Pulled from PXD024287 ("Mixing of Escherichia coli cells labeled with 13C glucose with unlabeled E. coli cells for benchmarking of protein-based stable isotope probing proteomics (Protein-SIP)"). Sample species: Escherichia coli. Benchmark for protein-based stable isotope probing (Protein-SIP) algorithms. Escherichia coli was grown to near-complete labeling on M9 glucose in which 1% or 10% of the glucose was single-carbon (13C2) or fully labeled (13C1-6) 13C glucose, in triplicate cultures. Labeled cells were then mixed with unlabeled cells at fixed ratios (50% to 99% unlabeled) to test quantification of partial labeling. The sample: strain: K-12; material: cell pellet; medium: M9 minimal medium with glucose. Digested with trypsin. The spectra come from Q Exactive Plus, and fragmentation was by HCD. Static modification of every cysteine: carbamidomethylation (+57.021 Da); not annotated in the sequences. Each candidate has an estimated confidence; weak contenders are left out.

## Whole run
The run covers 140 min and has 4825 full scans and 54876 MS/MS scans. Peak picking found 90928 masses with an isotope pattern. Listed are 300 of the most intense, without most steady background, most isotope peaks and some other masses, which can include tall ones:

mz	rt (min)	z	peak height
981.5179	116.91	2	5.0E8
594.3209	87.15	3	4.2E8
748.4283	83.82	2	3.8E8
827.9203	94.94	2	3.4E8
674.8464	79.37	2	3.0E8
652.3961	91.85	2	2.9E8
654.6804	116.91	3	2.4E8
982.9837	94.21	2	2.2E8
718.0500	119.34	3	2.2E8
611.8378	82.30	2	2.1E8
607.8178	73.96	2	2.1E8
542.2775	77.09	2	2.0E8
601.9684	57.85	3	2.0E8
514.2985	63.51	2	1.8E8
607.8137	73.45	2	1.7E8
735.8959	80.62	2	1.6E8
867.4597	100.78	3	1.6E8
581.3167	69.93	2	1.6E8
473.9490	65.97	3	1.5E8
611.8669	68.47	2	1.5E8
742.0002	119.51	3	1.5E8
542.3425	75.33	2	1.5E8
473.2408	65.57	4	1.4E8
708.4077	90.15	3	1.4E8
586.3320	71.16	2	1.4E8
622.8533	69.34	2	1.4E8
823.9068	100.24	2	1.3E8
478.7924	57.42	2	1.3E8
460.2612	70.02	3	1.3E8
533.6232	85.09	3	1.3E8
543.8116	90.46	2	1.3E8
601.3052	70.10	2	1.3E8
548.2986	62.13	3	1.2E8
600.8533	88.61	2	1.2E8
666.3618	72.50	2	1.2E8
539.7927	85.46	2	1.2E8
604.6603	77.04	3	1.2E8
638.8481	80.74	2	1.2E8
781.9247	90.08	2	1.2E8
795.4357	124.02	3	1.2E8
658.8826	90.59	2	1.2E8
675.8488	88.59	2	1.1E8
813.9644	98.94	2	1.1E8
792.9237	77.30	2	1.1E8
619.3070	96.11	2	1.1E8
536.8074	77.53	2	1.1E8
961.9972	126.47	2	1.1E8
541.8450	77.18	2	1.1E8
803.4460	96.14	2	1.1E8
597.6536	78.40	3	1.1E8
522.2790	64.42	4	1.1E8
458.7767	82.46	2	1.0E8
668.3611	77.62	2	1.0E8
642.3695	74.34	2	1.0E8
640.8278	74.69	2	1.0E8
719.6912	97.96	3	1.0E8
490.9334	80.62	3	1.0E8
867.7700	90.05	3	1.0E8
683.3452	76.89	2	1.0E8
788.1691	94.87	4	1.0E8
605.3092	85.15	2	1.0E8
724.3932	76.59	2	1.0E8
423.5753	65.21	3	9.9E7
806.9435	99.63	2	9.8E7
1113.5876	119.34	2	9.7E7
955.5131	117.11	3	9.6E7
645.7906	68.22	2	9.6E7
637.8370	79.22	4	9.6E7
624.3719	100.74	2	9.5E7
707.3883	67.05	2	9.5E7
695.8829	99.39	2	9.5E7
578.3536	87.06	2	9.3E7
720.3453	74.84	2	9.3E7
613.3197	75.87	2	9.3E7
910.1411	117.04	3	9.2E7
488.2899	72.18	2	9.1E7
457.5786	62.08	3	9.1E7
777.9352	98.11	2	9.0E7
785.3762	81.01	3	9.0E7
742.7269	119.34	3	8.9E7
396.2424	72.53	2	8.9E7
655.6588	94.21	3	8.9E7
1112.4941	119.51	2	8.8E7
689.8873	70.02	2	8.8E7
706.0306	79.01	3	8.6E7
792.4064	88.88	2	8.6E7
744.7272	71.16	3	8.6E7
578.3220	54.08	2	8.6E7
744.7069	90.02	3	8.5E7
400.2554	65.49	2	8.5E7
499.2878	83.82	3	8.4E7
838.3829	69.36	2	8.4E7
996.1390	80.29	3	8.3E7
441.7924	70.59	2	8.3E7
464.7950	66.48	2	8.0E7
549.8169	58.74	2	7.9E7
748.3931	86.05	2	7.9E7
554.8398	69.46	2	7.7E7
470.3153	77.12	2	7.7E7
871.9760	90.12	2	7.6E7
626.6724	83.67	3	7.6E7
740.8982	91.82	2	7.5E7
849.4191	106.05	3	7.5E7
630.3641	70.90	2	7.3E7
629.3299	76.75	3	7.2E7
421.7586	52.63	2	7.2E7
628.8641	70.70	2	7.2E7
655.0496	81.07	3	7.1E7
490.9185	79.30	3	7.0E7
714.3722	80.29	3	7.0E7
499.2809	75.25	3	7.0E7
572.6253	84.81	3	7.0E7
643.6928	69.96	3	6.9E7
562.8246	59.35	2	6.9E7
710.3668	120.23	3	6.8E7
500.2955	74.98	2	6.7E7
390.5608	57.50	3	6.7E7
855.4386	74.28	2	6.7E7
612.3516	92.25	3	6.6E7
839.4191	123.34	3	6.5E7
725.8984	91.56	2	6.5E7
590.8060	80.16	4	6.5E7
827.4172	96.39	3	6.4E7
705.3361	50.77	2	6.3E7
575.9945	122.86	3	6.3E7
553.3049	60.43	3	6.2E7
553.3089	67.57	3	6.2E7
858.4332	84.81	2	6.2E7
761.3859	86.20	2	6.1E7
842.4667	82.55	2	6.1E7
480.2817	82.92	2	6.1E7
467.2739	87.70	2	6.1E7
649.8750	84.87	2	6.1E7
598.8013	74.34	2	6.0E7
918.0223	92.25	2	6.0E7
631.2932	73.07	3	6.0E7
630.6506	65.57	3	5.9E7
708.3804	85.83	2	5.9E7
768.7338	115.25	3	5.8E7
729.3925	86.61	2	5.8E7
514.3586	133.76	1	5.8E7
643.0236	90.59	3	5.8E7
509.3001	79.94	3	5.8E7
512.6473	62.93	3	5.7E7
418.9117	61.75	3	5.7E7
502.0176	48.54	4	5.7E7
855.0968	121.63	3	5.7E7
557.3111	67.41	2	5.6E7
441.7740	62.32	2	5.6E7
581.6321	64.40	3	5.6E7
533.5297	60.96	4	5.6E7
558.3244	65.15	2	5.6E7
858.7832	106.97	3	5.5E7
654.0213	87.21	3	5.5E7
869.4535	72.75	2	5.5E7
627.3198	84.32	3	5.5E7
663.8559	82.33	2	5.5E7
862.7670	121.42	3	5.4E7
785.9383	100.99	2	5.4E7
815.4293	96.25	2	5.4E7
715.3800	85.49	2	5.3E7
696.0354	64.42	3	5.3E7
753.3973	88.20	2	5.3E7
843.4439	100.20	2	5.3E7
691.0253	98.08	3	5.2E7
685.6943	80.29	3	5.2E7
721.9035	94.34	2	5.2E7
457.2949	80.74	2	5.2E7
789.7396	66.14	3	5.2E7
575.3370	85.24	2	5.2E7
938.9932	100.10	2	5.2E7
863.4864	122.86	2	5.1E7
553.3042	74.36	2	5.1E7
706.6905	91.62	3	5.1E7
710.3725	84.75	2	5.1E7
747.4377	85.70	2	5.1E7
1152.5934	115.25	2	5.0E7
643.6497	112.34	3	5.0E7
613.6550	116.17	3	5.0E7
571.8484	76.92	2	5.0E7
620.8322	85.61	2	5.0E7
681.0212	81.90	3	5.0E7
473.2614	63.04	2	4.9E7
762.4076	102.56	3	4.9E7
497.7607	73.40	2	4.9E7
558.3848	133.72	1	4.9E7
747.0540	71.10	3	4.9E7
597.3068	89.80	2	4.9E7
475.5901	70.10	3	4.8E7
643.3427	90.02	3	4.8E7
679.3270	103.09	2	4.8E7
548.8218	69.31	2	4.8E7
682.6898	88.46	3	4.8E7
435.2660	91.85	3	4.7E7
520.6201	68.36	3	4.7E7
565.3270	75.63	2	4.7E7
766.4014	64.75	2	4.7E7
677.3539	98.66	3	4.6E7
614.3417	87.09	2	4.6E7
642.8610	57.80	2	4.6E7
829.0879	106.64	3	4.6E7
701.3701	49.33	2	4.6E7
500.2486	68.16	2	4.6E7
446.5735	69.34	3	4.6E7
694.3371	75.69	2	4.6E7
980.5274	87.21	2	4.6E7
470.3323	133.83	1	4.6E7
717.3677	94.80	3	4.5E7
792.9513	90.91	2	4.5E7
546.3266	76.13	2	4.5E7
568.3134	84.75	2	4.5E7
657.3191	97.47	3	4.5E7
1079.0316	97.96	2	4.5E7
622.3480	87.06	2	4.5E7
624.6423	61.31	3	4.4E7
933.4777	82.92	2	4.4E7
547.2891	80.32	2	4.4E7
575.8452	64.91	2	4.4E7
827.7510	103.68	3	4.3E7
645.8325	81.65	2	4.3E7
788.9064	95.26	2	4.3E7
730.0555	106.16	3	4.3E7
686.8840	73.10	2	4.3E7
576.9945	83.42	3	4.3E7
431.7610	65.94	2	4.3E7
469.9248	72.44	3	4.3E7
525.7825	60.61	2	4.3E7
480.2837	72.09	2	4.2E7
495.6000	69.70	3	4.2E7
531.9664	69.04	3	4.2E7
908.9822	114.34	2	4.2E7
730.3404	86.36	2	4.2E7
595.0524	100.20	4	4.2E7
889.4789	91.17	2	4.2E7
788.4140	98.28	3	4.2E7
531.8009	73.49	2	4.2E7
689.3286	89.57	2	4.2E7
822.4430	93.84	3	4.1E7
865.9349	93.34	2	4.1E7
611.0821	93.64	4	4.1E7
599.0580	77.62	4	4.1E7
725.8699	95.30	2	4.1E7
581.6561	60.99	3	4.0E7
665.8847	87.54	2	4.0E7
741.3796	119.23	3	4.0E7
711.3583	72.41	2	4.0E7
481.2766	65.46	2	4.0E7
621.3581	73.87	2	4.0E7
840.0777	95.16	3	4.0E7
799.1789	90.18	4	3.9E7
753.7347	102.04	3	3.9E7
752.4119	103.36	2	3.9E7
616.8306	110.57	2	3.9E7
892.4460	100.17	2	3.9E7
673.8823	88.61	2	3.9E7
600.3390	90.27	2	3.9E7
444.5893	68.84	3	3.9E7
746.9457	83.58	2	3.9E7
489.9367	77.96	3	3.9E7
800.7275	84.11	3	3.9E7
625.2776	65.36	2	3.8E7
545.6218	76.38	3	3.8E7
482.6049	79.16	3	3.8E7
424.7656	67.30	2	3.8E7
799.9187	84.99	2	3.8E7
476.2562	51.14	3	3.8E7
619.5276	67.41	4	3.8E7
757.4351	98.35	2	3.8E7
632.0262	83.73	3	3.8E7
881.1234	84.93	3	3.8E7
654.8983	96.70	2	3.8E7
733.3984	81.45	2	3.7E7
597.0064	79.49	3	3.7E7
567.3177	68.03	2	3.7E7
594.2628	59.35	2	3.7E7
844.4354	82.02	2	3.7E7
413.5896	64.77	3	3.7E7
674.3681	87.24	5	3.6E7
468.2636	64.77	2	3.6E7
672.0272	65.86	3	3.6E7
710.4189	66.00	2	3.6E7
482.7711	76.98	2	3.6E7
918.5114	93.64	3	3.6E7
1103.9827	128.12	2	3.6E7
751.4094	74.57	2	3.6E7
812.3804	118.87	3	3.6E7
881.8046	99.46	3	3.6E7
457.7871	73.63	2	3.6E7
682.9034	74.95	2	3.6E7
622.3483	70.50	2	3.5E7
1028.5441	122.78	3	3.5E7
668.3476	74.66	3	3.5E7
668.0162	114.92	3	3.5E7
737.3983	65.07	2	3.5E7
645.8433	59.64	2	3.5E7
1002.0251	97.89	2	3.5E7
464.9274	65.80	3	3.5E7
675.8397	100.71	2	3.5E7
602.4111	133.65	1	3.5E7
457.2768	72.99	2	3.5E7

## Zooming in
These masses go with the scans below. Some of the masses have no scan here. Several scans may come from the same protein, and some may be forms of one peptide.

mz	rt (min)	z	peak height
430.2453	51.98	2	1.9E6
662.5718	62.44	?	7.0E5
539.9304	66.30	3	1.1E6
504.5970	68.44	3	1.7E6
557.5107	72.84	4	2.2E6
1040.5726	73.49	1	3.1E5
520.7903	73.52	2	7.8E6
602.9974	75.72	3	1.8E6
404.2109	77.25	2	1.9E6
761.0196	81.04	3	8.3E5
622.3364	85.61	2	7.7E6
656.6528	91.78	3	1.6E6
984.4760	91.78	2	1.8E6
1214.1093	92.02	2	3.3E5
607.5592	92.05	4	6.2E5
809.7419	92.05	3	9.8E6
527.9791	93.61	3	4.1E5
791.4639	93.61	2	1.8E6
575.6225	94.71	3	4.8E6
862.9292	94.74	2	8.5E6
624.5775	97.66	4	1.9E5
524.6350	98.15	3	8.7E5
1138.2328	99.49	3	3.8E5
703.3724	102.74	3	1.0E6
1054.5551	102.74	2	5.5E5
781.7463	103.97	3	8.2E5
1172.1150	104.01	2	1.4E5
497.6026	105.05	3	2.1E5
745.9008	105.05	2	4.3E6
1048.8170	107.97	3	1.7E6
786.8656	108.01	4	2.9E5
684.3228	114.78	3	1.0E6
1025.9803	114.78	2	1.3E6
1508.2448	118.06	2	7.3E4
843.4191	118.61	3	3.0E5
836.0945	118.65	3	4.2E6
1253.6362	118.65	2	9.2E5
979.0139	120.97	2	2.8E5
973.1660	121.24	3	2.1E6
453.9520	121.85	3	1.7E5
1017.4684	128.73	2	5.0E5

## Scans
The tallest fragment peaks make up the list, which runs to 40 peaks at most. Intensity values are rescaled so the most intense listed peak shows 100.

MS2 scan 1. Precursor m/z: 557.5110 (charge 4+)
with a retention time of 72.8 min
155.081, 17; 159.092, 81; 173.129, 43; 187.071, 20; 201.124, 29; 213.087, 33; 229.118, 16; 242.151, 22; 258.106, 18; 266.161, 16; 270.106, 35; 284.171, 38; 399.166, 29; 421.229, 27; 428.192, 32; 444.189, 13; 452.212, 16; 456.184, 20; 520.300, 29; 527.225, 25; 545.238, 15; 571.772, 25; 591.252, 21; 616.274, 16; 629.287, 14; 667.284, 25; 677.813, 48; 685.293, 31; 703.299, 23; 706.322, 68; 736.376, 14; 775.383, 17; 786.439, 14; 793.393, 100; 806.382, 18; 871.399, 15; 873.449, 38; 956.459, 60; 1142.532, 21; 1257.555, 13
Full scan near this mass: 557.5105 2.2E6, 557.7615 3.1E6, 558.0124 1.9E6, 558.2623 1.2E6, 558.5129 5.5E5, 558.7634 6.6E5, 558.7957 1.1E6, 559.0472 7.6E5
Rank 1: AGEWTASIGPDWYGTDVHHK, 0.99
Source protein: Glyoxylate/hydroxypyruvate reductase B (tkrA, P58220) (or a close relative)
Labelled peaks:
ion	m/z
y7	793.393
W immonium	159.092
y12++	706.322
y8	956.459
y11++	677.813
int SI-CO	173.129
y2	284.171
int PD	213.087
b7-H2O	685.293
int PDW	399.166
y4	520.300
int SI	201.124
y3	421.229
y9++	571.772
b5-H2O	527.225
b7	703.299
y9	1142.532
int GE	187.071
y14++	806.382
b3	258.106
y7-H2O	775.383
int GP	155.081
y2-H2O	266.161
y11+++	452.212
b6	616.274
b5	545.238
y6	736.376
y10++	629.287
b4	444.189
y10	1257.555

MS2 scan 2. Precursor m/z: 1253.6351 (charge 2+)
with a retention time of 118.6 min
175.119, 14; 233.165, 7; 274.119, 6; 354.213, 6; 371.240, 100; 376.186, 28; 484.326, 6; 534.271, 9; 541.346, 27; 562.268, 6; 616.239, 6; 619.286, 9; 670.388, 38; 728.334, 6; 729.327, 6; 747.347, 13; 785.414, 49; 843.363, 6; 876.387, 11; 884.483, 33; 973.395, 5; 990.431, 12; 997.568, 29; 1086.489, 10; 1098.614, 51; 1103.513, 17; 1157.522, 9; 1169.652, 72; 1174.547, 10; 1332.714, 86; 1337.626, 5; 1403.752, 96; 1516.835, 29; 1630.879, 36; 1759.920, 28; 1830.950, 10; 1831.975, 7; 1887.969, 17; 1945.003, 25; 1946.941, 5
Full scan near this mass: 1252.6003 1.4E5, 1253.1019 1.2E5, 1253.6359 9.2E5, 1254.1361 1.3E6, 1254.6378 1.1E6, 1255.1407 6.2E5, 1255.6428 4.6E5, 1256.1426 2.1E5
Rank 1: LFDWGGAENLAYATLVDEGIPVR, 0.99
Source protein: 2-oxoglutarate dehydrogenase E1 component (sucA, P0AFG5)
Labelled peaks:
ion	m/z
y3	371.240
y13	1403.752
y12	1332.714
y11	1169.652
y10	1098.614
y7	785.414
y6	670.388
y15	1630.879
y8	884.483
y14	1516.835
y9	997.568
y16	1759.920
b3	376.186
y5	541.346
y19	1945.003
y18	1887.969
b10	1103.513
y1	175.119
b7	747.347
b9	990.431
b8	876.387
b10-NH3	1086.489
b11	1174.547
y17	1830.950
b5	619.286
b11-NH3	1157.522
a4	534.271
a2	233.165
y3-NH3	354.213
b4	562.268
y4	484.326
b12	1337.626

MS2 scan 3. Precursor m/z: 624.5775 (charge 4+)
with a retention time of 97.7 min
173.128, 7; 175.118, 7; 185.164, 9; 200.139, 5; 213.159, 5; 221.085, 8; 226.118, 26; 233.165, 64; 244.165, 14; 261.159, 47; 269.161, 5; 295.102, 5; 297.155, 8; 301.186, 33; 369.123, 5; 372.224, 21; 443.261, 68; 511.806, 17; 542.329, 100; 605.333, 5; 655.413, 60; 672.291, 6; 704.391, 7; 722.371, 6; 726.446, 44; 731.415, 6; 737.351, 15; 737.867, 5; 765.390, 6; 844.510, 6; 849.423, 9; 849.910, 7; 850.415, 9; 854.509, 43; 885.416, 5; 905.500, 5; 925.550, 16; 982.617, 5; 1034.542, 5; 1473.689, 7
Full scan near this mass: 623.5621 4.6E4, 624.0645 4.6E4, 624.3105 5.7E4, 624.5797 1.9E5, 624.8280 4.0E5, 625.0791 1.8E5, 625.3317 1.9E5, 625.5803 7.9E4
Rank 1: LFIDNFDKYTDTPAGAALVAAGPK, 0.99
Source protein: Phosphoenolpyruvate carboxykinase (ATP) (pckA, Q8X733)
Labelled peaks:
ion	m/z
y6	542.329
y5	443.261
a2	233.165
y7	655.413
b2	261.159
y8	726.446
y10	854.509
y3	301.186
int PAG	226.118
y4	372.224
y12++	511.806
y11	925.550
b12++	737.351
y2	244.165
int LV-CO	185.164
b15++ iso1	850.415
int PAGA	297.155
b12	1473.689
b15++	849.910
b16++	885.416
int LV	213.159

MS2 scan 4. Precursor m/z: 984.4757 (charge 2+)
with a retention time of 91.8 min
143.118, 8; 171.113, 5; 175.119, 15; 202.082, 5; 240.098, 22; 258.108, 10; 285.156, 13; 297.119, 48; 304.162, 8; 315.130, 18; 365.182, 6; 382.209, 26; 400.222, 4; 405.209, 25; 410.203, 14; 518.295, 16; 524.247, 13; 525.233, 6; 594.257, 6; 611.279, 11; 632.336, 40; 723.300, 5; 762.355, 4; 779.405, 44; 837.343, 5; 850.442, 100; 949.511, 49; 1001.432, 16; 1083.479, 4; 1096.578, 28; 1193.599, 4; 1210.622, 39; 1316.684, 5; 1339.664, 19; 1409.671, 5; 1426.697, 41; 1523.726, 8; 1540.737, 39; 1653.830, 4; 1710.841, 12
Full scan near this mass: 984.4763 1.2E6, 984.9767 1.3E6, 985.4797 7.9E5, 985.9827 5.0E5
Rank 1: EQGLNSENFVAFNLTER, 0.99
Source protein: Phosphoenolpyruvate carboxykinase (ATP) (pckA, Q8X733)
Labelled peaks:
ion	m/z
y7	850.442
y8	949.511
b3-H2O	297.119
y6	779.405
y12	1426.697
y5	632.336
y10	1210.622
y13	1540.737
y9	1096.578
y3	405.209
b2-H2O	240.098
y11	1339.664
b3	315.130
b9-H2O	1001.432
y4	518.295
y1	175.119
b4-H2O	410.203
int GLN	285.156
b5-H2O	524.247
y15	1710.841
b6-H2O	611.279
b2	258.108
y2	304.162
int GL-CO	143.118
y13-NH3	1523.726
b5-NH3	525.233
int NS	202.082
y12-NH3	1409.671
int GL	171.113
y14	1653.830
y10-NH3	1193.599
y13-NH3++	762.355

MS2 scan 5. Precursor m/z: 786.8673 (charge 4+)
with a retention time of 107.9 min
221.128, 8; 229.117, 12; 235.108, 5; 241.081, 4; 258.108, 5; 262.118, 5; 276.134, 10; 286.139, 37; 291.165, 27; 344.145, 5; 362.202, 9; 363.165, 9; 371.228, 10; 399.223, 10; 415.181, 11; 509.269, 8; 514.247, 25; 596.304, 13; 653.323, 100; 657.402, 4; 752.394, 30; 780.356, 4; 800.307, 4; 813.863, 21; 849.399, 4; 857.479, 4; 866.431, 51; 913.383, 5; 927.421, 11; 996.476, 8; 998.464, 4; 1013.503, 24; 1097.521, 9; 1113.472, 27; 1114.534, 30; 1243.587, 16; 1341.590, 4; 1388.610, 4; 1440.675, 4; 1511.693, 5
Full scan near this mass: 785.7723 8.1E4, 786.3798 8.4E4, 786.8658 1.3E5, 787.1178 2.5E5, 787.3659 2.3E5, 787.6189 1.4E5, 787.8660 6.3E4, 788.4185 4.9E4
Rank 1: VADLDPSFHDLTEADFQETFNVGSFASGK, 0.99
Source protein: 2-oxoglutarate dehydrogenase E1 component (sucA, P0AFG5)
Labelled peaks:
ion	m/z
y7	653.323
y9	866.431
b3	286.139
y8	752.394
y3	291.165
b5	514.247
y10	1013.503
b15++	813.863
y12	1243.587
y6	596.304
int DL	229.117
int ADLD	415.181
a4	371.228
b4	399.223
int FQ	276.134
y4	362.202
y11-NH3	1097.521
int TFN	363.165
y10-NH3	996.476
y5	509.269
int DLD	344.145
int QE	258.108
int FN	262.118
b14	1511.693
int SF	235.108
y9-NH3	849.399

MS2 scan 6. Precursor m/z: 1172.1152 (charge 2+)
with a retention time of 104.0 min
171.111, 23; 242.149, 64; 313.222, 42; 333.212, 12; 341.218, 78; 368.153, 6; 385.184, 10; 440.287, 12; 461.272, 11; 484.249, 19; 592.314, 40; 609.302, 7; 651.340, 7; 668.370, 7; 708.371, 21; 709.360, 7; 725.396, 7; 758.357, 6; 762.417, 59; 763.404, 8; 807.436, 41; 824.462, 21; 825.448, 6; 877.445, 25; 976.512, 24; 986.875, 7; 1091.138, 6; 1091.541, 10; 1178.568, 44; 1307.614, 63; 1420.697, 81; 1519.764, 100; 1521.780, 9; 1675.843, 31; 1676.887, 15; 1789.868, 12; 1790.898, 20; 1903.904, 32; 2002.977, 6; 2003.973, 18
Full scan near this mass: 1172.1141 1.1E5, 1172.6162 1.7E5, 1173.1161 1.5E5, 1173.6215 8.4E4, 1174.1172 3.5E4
Rank 1: VAAVVNNGVVLESDVDGLMQSVK, 0.99
Source protein: Chaperone SurA (surA, P0ABZ8)
Labelled peaks:
ion	m/z
y14	1519.764
y13	1420.697
b4	341.218
b3	242.149
y12	1307.614
y7	762.417
y11	1178.568
a4	313.222
b9-NH3	807.436
y5	592.314
y16	1675.843
y8	877.445
y9	976.512
b2	171.111
b8-NH3	708.371
b9	824.462
b5	440.287
y3	333.212
y4	461.272
y10	1091.541
int VNNG	385.184
b8	725.396
b7-NH3	651.340
b7	668.370

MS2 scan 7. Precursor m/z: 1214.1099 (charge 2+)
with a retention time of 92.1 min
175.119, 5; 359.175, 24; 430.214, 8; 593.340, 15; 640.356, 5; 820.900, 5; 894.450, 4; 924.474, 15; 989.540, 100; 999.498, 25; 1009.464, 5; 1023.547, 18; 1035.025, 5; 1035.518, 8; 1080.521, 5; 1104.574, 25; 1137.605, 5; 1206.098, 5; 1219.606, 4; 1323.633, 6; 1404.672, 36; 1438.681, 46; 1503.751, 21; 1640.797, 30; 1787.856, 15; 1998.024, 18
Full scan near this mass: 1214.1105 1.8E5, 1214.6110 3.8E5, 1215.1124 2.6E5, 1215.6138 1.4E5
Rank 1: MVQAPIFHVNADDPEAVAFVTR, 0.99
Source protein: 2-oxoglutarate dehydrogenase E1 component (sucA, P0AFG5)
Labelled peaks:
ion	m/z
y9	989.540
b13	1438.681
y13	1404.672
y15	1640.797
y18++	999.498
y10	1104.574
b3	359.175
y14	1503.751
b9	1023.547
y18	1998.024
b8	924.474
y5	593.340
y16	1787.856
b4	430.214
b12	1323.633
y19++	1035.025
y1	175.119
y15++	820.900
b6	640.356
b10	1137.605
y16++	894.450
y11	1219.606

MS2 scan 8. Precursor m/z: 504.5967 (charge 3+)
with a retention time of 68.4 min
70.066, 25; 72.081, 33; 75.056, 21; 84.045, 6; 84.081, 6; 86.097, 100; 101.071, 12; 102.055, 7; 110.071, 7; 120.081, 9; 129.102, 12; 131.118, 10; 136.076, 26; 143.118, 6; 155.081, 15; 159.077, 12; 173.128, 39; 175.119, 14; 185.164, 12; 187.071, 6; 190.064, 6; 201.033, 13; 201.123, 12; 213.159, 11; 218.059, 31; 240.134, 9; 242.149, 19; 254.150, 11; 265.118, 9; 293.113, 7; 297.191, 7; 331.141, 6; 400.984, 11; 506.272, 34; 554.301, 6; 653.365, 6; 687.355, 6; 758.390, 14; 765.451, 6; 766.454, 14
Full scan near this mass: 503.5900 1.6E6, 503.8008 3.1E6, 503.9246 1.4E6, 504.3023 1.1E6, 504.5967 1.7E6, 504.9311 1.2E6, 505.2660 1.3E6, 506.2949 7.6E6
Rank 1: GCIVAPGVAEFHVR, 0.90
Source protein: Pyridoxal kinase PdxY (pdxY, Q8X649)
Labelled peaks:
ion	m/z
L/I immonium	86.097
y9++	506.272
V immonium	72.081
b2	218.059
P immonium	70.066
int PG	155.081
y6	758.390
y1	175.119
int IV-CO	185.164
int IV	213.159
int PGV	254.150
F immonium	120.081
H immonium	110.071
E immonium	102.055
y5	687.355
E-H2O immonium	84.045
a2	190.064
b3	331.141

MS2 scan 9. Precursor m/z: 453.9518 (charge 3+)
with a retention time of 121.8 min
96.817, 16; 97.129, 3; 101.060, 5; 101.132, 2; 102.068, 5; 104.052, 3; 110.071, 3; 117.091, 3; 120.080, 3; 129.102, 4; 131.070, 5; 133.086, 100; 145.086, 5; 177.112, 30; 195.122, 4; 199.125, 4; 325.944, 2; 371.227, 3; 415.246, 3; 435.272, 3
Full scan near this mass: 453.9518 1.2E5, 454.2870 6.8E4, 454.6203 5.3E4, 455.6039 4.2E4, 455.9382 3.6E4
Rank 1: no confident match

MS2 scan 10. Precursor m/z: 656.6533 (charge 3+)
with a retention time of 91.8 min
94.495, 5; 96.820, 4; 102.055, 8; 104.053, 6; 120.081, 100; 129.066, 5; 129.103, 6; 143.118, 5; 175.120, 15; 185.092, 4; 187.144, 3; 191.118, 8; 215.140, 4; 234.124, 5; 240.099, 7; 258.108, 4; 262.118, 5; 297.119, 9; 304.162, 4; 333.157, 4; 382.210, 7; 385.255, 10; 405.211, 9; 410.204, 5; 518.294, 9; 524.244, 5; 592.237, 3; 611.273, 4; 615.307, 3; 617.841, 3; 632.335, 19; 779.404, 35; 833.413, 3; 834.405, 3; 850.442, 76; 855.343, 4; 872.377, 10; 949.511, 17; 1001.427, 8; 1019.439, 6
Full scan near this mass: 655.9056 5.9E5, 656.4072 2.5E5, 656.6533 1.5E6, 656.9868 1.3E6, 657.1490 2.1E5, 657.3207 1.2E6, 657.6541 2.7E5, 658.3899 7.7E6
The same neutral mass as scan 4, at another charge and at about the same time. The peaks in common include scan 4's y1, y2, y3, y4, y5, y6, y7 and y8.
Rank 1: EQGLNSENFVAFNLTER, 0.99
Source protein: Phosphoenolpyruvate carboxykinase (ATP) (pckA, Q8X733)
Labelled peaks:
ion	m/z
F immonium	120.081
y7	850.442
y6	779.404
y5	632.335
y8	949.511
y1	175.120
b8	872.377
y3	405.211
y4	518.294
b3-H2O	297.119
a1	102.055
b9-H2O	1001.427
b2-H2O	240.099
b9	1019.439
b5-H2O	524.244
b4-H2O	410.204
int NF	262.118
int NF-CO	234.124
int AFN	333.157
b8-NH3	855.343
int LT	215.140
b6-H2O	611.273
y2	304.162
b2	258.108
y7-NH3	833.413
y5-NH3	615.307
int LT-CO	187.144

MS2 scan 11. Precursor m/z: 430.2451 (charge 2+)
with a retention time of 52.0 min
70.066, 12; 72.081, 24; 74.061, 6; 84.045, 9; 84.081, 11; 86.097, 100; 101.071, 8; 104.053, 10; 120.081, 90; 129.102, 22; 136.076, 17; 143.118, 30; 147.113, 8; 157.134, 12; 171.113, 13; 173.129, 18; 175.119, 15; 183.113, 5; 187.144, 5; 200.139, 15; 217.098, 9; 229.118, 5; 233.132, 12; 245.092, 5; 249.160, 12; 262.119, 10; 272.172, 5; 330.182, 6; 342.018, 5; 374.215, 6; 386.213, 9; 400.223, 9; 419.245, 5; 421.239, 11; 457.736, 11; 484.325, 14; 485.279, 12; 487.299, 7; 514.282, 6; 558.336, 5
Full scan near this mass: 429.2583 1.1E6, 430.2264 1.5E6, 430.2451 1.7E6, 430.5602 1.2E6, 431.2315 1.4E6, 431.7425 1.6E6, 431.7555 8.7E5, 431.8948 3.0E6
Rank 1: IGMALAQR, 0.99
Source protein: Glyoxylate/hydroxypyruvate reductase B (tkrA, P58220) (or a close relative)
Labelled peaks:
ion	m/z
L/I immonium	86.097
a2	143.118
y1	175.119
b2	171.113
precursor-H2O++	421.239
M immonium	104.053
Q-NH3 immonium	84.045
Q immonium	101.071
y4	487.299
y3	374.215
y5	558.336

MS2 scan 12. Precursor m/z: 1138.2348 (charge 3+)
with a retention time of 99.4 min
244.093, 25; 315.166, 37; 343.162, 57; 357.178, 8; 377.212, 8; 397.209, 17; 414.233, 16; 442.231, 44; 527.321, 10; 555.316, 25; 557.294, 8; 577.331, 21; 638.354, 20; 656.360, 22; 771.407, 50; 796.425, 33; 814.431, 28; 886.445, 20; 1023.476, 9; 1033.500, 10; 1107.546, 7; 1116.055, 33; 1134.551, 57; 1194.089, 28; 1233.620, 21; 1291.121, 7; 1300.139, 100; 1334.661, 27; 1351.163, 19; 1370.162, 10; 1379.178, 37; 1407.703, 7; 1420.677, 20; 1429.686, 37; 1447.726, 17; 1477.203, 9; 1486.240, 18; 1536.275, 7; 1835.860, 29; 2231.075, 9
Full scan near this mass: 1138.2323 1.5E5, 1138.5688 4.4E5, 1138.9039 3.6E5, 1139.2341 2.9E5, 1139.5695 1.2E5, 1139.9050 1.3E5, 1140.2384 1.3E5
Rank 1: AGDVVLTGTPDGVGPLQSGDELTVTFDGHSLTTR, 0.99
Source protein: Oxaloacetate tautomerase YcgM (ycgM, P76004)
Labelled peaks:
ion	m/z
y25++	1300.139
b4	343.162
y10	1134.551
y7	771.407
b5	442.231
y28++	1429.686
y27++	1379.178
a4	315.166
b9-H2O	796.425
y21++	1116.055
y17	1835.860
b9	814.431
y23++	1194.089
y12	1334.661
b6	555.316
b3	244.093
b7	656.360
y5	577.331
y11	1233.620
b7-H2O	638.354
y28-H2O++	1420.677
y8	886.445
y29++	1486.240
y13	1447.726
a5	414.233
y27-H2O++	1370.162
a6	527.321
y9	1033.500
y29-H2O++	1477.203
y21	2231.075
y3	377.212
int TGTP	357.178
y25-H2O++	1291.121
y21-NH3++	1107.546

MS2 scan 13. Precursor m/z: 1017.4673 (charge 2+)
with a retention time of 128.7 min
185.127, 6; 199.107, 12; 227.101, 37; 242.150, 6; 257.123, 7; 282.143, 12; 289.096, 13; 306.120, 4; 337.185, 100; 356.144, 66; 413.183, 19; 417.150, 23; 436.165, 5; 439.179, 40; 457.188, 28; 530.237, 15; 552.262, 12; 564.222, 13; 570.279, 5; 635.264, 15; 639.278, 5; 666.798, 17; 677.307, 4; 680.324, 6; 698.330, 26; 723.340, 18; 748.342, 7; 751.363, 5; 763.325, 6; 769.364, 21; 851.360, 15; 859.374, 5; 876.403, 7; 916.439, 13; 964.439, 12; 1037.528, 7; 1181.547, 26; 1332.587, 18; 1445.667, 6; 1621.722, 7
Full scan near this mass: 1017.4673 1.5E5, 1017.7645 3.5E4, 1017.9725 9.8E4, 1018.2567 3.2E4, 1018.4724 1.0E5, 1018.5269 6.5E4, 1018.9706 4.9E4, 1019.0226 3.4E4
Rank 1: [Gln->pyro-Glu]-QIGMPEETLQAFCQQLAS, 0.60 or other, 0.40
Source protein: Hydroxycarboxylate dehydrogenase B (hcxB, P30178), if the peptide is right
Labelled peaks:
ion	m/z
b11	1181.547
b4	413.183
b8-H2O	851.360
b3	282.143
b9-H2O	964.439
b6	639.278

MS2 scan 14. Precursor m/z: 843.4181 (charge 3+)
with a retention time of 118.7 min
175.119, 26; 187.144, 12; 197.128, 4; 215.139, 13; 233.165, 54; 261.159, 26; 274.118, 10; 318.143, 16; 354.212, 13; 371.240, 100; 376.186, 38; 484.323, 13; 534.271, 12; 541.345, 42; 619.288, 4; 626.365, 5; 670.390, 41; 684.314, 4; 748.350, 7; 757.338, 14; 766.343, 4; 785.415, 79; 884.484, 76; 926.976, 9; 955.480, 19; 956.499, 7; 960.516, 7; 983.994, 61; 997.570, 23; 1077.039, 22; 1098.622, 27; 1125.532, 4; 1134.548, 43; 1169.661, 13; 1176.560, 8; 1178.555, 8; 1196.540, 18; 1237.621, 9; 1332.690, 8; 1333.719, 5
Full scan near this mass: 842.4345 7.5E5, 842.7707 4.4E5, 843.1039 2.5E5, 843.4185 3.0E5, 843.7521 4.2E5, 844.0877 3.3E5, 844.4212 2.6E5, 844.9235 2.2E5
Relative to scan 2, the neutral mass is about 21.98 Da heavier. Shared peaks include scan 2's y4, y5, y6, y7, y8, y9, y10 and y11. Shifted by that mass: that scan's b11 to 1196.540.
Rank 1: LFDWGGAENLAYATLVDEGIPVR, carrying a sodium ion in place of a proton (+21.982 Da) at an undetermined site, 0.90
Source protein: 2-oxoglutarate dehydrogenase E1 component (sucA, P0AFG5)
Labelled peaks:
ion	m/z
y3	371.240
y7	785.415
y8	884.484
y19++	983.994
a2	233.165
y21++	1134.548
y5	541.345
y6	670.390
b3	376.186
y10	1098.622
y1	175.119
b2	261.159
y9	997.570
y20++	1077.039
y18++	955.480
b11	1196.540
y4	484.323
y11	1169.661
y3-NH3	354.212
int TL	215.139
int TL-CO	187.144
y17++	926.976
int PV	197.128
b5	619.288
y21-H2O++	1125.532

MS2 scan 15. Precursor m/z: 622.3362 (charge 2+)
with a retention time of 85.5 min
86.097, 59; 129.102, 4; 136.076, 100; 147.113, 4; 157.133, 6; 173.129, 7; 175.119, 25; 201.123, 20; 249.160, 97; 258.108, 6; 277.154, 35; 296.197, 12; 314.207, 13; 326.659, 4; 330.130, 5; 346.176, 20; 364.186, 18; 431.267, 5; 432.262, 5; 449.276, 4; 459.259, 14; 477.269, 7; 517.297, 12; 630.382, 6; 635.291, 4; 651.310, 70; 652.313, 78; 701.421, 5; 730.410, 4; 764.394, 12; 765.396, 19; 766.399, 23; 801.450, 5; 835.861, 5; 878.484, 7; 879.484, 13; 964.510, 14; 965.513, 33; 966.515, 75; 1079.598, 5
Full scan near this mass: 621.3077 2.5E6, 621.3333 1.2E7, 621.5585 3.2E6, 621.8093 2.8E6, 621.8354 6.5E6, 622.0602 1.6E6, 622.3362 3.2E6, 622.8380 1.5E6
Rank 1: unknown
A peptide near this m/z would explain some peaks: YLSLLPYTDR, charge 2, m/z 620.83; its peaks: y1 175.119, b2 277.154, b3 364.186, b4 477.269, y5 651.310, y6 764.394, y8 964.510

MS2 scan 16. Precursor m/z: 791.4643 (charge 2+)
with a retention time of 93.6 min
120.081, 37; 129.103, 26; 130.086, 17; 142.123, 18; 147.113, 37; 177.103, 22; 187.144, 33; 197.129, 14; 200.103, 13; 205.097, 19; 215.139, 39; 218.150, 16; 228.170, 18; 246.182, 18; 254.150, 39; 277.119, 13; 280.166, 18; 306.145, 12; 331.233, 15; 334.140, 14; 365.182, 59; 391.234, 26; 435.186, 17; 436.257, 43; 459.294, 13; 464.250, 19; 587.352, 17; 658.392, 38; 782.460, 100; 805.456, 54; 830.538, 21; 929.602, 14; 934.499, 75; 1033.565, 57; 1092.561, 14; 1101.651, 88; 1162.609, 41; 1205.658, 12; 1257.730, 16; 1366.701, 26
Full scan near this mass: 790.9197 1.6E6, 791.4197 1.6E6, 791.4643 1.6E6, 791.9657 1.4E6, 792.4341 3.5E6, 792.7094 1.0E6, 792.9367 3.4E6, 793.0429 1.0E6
Rank 1: QPVGVGDVTSGLLLVK, 0.90
Source protein: Pyridoxal kinase PdxY (pdxY, Q8X649)
Labelled peaks:
ion	m/z
precursor-H2O++	782.460
y11	1101.651
b4-NH3	365.182
int PVG	254.150
y1	147.113
y1-H2O	129.103
y8	830.538
b5-NH3	464.250
y2-H2O	228.170
y2	246.182
y1-NH3	130.086
b12-H2O	1092.561
y9	929.602
b13-H2O	1205.658
Likely co-fragmented peptide: LTGFEVEFAQQLAK, charge 2, m/z 790.92; its peaks: b2 215.139, y2 218.150, y3 331.233, y4 459.294, y5 587.352, y6 658.392, y7 805.456, y8 934.499, y9 1033.565, y10 1162.609, y12 1366.701

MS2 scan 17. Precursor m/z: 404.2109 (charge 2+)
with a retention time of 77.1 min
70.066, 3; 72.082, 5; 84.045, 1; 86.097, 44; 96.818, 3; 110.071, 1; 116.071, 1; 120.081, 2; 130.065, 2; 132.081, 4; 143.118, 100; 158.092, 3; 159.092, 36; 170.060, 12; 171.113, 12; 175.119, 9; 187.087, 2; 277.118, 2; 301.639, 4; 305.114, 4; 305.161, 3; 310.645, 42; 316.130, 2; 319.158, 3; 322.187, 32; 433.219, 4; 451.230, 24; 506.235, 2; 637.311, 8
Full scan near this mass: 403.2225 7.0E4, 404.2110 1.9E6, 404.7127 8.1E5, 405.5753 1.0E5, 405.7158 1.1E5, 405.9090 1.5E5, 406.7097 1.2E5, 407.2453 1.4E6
Rank 1: no reliable match

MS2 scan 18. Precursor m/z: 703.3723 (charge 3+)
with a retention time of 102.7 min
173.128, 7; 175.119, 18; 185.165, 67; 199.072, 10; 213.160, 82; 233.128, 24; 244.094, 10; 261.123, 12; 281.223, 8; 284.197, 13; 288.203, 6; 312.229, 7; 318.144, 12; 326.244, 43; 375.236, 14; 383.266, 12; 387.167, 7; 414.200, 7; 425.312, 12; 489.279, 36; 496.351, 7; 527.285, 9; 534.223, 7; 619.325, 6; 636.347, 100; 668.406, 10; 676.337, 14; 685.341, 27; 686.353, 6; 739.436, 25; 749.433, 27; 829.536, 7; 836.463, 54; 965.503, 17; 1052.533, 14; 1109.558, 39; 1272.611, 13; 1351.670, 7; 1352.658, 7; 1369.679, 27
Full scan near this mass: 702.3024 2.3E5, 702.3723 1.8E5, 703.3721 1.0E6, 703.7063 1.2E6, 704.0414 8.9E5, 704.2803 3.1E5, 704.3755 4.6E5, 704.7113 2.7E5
Rank 1: IVIVAN[Deamidated]GAPYGSESLFNSLR, 0.95
Source protein: Protein YchN (ychN, P0AB53)
Labelled peaks:
ion	m/z
y5	636.347
b2	213.160
a2	185.165
y7	836.463
b3	326.244
y10	1109.558
y4	489.279
y6	749.433
y12	1369.679
y12++	685.341
b8	739.436
int PY-CO	233.128
y1	175.119
y8	965.503
y3	375.236
y12-H2O++	676.337
y9	1052.533
int IVA	284.197
b4	425.312
int PY	261.123
int VIVA	383.266
int PYG	318.144
int AN[Deamidated]G	244.094
int PYGSE	534.223
y12-NH3	1352.658
b5	496.351
int VIV	312.229
y12-H2O	1351.670
y5-NH3	619.325
y2	288.203

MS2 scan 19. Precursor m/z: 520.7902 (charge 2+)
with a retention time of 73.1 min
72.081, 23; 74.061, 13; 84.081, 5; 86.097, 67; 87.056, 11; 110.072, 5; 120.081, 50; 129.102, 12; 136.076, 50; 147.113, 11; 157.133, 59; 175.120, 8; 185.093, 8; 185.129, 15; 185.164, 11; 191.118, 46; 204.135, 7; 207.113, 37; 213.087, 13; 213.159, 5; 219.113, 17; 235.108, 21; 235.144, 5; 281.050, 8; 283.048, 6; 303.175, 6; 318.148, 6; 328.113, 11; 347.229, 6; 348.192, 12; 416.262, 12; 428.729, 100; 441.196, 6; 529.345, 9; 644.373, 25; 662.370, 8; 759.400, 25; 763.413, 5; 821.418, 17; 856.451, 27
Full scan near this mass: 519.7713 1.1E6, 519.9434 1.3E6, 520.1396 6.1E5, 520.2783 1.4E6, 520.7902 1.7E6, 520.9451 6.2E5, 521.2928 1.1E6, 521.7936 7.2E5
Rank 1: ALPDDLLQR, 0.99
Source protein: Glyoxylate/hydroxypyruvate reductase B (tkrA, P58220) (or a close relative)
Labelled peaks:
ion	m/z
y7++	428.729
L/I immonium	86.097
a2	157.133
y7	856.451
y6	759.400
y5	644.373
b2	185.129
int PD	213.087
y3	416.262
int PDD	328.113
y4	529.345
int PD-CO	185.093
y1	175.120
y2	303.175
int LPDD	441.196

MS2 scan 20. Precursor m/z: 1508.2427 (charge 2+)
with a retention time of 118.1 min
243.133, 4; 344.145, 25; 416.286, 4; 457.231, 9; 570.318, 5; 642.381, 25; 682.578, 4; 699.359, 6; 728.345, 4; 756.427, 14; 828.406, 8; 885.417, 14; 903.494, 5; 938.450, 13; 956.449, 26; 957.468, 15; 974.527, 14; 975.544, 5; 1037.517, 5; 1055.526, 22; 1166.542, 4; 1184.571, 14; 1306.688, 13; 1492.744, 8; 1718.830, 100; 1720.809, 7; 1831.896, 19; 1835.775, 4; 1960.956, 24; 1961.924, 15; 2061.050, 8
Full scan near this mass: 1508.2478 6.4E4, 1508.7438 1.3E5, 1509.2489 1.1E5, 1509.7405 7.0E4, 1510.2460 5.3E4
Rank 1: DDLLLEEGAVELPEGEFNAAFNPEAVVK, 0.99
Source protein: 3-mercaptopyruvate sulfurtransferase (sseA, P58388)
Labelled peaks:
ion	m/z
y16	1718.830
b9	956.449
y6	642.381
b3	344.145
y18	1960.956
b10	1055.526
y17	1831.896
y7	756.427
y9	974.527
b11	1184.571
b8	885.417
b9-H2O	938.450
y12	1306.688
b4	457.231
b7	828.406
y14	1492.744
b6	699.359
b5	570.318
b10-H2O	1037.517
y8	903.494
b11-H2O	1166.542
y4	416.286
int LE	243.133

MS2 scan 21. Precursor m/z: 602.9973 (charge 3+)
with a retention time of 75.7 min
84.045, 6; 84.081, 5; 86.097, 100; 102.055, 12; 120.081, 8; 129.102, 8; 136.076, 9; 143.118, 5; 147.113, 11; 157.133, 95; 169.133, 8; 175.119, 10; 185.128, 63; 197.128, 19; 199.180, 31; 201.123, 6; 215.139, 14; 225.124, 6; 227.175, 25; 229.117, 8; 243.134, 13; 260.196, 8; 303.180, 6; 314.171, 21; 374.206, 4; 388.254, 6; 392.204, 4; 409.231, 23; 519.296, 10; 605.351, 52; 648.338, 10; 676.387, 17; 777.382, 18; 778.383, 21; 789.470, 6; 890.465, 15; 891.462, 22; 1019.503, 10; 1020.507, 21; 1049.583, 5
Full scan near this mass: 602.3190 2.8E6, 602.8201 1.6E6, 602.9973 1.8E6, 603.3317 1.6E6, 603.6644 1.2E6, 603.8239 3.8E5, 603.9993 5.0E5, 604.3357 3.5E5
Rank 1: LLVETDSPYLAPVPHR, 0.90
Source protein: Uncharacterized metal-dependent hydrolase YcfH (ycfH, P0AFQ9)
Labelled peaks:
ion	m/z
L/I immonium	86.097
y5	605.351
a2	199.180
b2	227.175
y3	409.231
y6	676.387
E immonium	102.055
y1	175.119
Y immonium	136.076
E-H2O immonium	84.045
y5++	303.180
y7	789.470
y9	1049.583
int PYL	374.206
y3-NH3	392.204
Likely co-fragmented peptide: ALEIEEMQLK, charge 2, m/z 602.32; its peaks: y1 147.113, b2 185.128, y2 260.196, b3 314.171, y3 388.254, y4 519.296, y5 648.338, y6 777.382, y7 890.465, y8 1019.503

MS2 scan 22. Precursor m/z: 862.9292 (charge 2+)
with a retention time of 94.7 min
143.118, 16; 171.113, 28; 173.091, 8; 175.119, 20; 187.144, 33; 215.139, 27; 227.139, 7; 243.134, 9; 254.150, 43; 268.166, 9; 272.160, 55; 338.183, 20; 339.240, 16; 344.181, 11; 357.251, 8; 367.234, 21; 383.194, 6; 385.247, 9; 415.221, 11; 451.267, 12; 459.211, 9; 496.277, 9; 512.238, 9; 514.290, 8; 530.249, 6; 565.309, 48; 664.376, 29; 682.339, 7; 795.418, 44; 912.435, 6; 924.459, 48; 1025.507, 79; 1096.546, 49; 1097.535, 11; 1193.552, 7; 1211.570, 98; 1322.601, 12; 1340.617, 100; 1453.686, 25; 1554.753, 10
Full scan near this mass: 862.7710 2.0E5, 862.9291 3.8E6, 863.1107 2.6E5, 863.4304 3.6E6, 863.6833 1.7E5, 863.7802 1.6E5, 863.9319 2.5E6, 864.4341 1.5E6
Rank 1: VATLEDATEMVNLYR, 0.99
Source protein: 2-oxoglutarate dehydrogenase E1 component (sucA, P0AFG5)
Labelled peaks:
ion	m/z
y11	1340.617
y10	1211.570
y8	1025.507
b3	272.160
y9	1096.546
y7	924.459
y4	565.309
y6	795.418
b3-H2O	254.150
int TL-CO	187.144
y5	664.376
b2	171.113
int TL	215.139
b4-H2O	367.234
y2	338.183
y1	175.119
a2	143.118
y3	451.267
y11-H2O	1322.601
int TLE	344.181
int ATLE	415.221
y13	1554.753
int TLED	459.211
int LE	243.134
b5-H2O	496.277
b4	385.247
a4	357.251
b5	514.290
int AT	173.091
b7-H2O	682.339
y10-H2O	1193.552
b9-H2O	912.435

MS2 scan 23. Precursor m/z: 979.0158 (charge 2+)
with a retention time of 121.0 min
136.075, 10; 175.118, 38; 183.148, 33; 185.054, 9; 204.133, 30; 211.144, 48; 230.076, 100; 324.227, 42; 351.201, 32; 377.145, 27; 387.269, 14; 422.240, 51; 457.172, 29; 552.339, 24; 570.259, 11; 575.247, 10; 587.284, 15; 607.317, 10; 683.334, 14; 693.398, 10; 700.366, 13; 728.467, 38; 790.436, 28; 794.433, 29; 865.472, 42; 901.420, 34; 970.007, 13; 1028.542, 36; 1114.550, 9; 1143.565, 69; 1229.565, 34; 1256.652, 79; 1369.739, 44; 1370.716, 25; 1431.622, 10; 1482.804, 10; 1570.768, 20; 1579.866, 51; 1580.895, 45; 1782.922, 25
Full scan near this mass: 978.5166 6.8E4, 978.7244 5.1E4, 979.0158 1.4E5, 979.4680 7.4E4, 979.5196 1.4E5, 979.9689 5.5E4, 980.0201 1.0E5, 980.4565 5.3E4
Rank 1: DNFPLLLDYATSAIAFGK as its M+1 isotope, 0.90
Source protein: Hydroxycarboxylate dehydrogenase B (hcxB, P30178)
Labelled peaks:
ion	m/z
b2	230.076
y12	1256.652
y11	1143.565
y15	1579.866
y4	422.240
int PL	211.144
y13	1369.739
y9	865.472
int PLL	324.227
y10	1028.542
int PL-CO	183.148
y3	351.201
y2	204.133
y8	794.433
b4-NH3	457.172
y15++	790.436
b3	377.145
int PLLLD	552.339
b5	587.284
b6-NH3	683.334
b6	700.366
precursor-NH3++	970.007
b5-NH3	570.259
Y immonium	136.075
y7	693.398
y14	1482.804

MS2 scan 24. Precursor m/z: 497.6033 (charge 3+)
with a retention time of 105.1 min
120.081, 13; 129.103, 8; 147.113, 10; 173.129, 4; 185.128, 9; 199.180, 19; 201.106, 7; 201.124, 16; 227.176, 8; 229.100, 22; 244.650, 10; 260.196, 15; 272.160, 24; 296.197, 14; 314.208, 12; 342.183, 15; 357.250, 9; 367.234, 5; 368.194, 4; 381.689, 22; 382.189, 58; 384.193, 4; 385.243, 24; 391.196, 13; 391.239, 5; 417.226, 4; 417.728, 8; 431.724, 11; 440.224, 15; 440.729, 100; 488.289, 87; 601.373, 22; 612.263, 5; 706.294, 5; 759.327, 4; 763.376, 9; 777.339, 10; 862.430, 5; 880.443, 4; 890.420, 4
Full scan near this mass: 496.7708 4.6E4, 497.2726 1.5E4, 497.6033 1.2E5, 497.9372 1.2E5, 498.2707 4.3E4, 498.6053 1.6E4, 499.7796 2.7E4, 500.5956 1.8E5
Rank 1: FSLEGGDALIPMLK, 0.99
Source protein: 2-oxoglutarate dehydrogenase E1 component (sucA, P0AFG5)
Labelled peaks:
ion	m/z
y4	488.289
y5	601.373
y2	260.196
int IPM	342.183
F immonium	120.081
y4++	244.650
b8	777.339
y1	147.113
y1-H2O	129.103
y3	391.239
a9	862.430
b7	706.294
b9	890.420
b8-H2O	759.327

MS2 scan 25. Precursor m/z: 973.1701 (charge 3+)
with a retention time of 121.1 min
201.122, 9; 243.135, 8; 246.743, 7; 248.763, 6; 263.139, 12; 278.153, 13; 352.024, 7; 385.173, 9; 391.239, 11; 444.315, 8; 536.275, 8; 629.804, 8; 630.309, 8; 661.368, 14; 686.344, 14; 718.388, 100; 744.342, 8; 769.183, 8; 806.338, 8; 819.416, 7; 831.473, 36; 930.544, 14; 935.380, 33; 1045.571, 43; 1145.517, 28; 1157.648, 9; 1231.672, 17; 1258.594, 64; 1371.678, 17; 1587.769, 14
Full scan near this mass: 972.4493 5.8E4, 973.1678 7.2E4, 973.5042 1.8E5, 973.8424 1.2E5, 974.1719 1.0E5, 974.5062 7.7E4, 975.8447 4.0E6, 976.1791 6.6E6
Rank 1: YPWTEEEPLLLTDVSVDVLGGNVLMK, 0.98
Source protein: Probable phospholipid transport protein YdbH (ydbH, P52645)
Labelled peaks:
ion	m/z
y7	718.388
b10	1258.594
y10	1045.571
y8	831.473
b7	935.380
b9	1145.517
y12	1231.672
b11	1371.678
y9	930.544
y6	661.368
b13	1587.769
y2	278.153
y3	391.239
b6	806.338

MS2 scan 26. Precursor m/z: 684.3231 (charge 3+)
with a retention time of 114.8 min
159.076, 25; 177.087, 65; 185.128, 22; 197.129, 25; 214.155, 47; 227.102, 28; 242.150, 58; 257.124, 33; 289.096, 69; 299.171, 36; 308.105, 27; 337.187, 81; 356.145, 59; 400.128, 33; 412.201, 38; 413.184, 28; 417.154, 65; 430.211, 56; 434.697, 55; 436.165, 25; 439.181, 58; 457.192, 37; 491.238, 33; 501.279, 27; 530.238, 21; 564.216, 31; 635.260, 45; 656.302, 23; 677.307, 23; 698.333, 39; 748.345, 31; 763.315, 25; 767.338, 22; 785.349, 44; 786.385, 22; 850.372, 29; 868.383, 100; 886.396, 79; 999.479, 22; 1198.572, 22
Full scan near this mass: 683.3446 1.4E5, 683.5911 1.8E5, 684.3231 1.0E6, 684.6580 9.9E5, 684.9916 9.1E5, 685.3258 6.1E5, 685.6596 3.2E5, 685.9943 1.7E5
Rank 1: QIGMPEETLQAFCQQLAS, 0.99
Source protein: Hydroxycarboxylate dehydrogenase B (hcxB, P30178)
Labelled peaks:
ion	m/z
b8-H2O	868.383
b8	886.396
int CQ	289.096
y2	177.087
int CQQ	417.154
int PEE	356.145
b2	242.150
b4	430.211
a2	214.155
b7	785.349
int PEETLQ	698.333
b4-H2O	412.201
int PEET	457.192
b3	299.171
int QQ	257.124
int PE	227.102
b4-NH3	413.184
int FC	308.105
y2-H2O	159.076
int FCQ	436.165
b6	656.302
b11	1198.572
b9	999.479
b7-H2O	767.338
int LA	185.128
int CQQL	530.238

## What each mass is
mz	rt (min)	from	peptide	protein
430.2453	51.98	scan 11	IGMALAQR	tkrA (or a close relative)
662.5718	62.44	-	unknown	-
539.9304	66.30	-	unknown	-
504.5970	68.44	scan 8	GCIVAPGVAEFHVR	pdxY
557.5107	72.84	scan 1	AGEWTASIGPDWYGTDVHHK	tkrA (or a close relative)
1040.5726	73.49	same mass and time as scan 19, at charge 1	ALPDDLLQR	tkrA (or a close relative)
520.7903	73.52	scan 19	ALPDDLLQR	tkrA (or a close relative)
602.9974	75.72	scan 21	LLVETDSPYLAPVPHR	ycfH
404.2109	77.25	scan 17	unknown	-
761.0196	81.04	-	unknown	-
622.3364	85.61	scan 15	unknown	-
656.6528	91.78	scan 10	EQGLNSENFVAFNLTER	pckA
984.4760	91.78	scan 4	EQGLNSENFVAFNLTER	pckA
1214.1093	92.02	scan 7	MVQAPIFHVNADDPEAVAFVTR	sucA
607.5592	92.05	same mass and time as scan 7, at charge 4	MVQAPIFHVNADDPEAVAFVTR	sucA
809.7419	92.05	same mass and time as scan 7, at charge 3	MVQAPIFHVNADDPEAVAFVTR	sucA
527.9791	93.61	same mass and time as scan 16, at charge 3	QPVGVGDVTSGLLLVK	pdxY
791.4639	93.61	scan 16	QPVGVGDVTSGLLLVK	pdxY
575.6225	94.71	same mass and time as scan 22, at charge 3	VATLEDATEMVNLYR	sucA
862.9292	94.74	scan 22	VATLEDATEMVNLYR	sucA
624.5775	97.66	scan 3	LFIDNFDKYTDTPAGAALVAAGPK	pckA
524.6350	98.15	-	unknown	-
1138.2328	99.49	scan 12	AGDVVLTGTPDGVGPLQSGDELTVTFDGHSLTTR	ycgM
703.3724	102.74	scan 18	IVIVAN[Deamidated]GAPYGSESLFNSLR	ychN
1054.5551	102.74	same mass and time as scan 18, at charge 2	IVIVAN[Deamidated]GAPYGSESLFNSLR	ychN
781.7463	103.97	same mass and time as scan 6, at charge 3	VAAVVNNGVVLESDVDGLMQSVK	surA
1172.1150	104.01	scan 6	VAAVVNNGVVLESDVDGLMQSVK	surA
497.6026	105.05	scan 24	FSLEGGDALIPMLK	sucA
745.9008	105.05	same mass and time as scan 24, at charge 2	FSLEGGDALIPMLK	sucA
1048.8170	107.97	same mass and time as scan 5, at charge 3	VADLDPSFHDLTEADFQETFNVGSFASGK	sucA
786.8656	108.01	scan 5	VADLDPSFHDLTEADFQETFNVGSFASGK	sucA
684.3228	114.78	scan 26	QIGMPEETLQAFCQQLAS	hcxB
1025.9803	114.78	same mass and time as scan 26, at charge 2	QIGMPEETLQAFCQQLAS	hcxB
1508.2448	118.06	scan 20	DDLLLEEGAVELPEGEFNAAFNPEAVVK	sseA
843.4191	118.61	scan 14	LFDWGGAENLAYATLVDEGIPVR with a sodium ion in place of a proton (+21.982 Da); the site is not settled	sucA
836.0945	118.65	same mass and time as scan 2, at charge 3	LFDWGGAENLAYATLVDEGIPVR	sucA
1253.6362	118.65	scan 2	LFDWGGAENLAYATLVDEGIPVR	sucA
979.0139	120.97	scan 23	DNFPLLLDYATSAIAFGK as its M+1 isotope	hcxB
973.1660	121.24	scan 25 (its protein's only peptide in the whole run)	YPWTEEEPLLLTDVSVDVLGGNVLMK	ydbH (rests on one peptide)
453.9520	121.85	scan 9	unknown	-
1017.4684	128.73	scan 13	[Gln->pyro-Glu]-QIGMPEETLQAFCQQLAS (uncertain)	hcxB, if the peptide is right

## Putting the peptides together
- Scans 1, 11 and 19: 3 peptides of Glyoxylate/hydroxypyruvate reductase B (tkrA, P58220). These scans cover residues 10-18, 127-146 and 156-163 of its 324 residues. Each could also come from a close relative.
- Scans 2, 5, 7, 14, 22 and 24: 5 peptides of 2-oxoglutarate dehydrogenase E1 component (sucA, P0AFG5). These scans cover residues 120-148, 227-240, 414-435, 496-510 and 590-612 of its 933 residues.
- Scans 3, 4 and 10: 2 peptides of Phosphoenolpyruvate carboxykinase (ATP) (pckA, Q8X733). These scans cover residues 182-198 and 516-539 of its 540 residues.
- Scans 8 and 16: 2 peptides of Pyridoxal kinase PdxY (pdxY, Q8X649). These scans cover residues 121-134 and 218-233 of its 287 residues.
- Scans 23 and 26: 2 peptides of Hydroxycarboxylate dehydrogenase B (hcxB, P30178). These scans cover residues 173-190 and 344-361 of its 361 residues. Scan 13 may belong here too.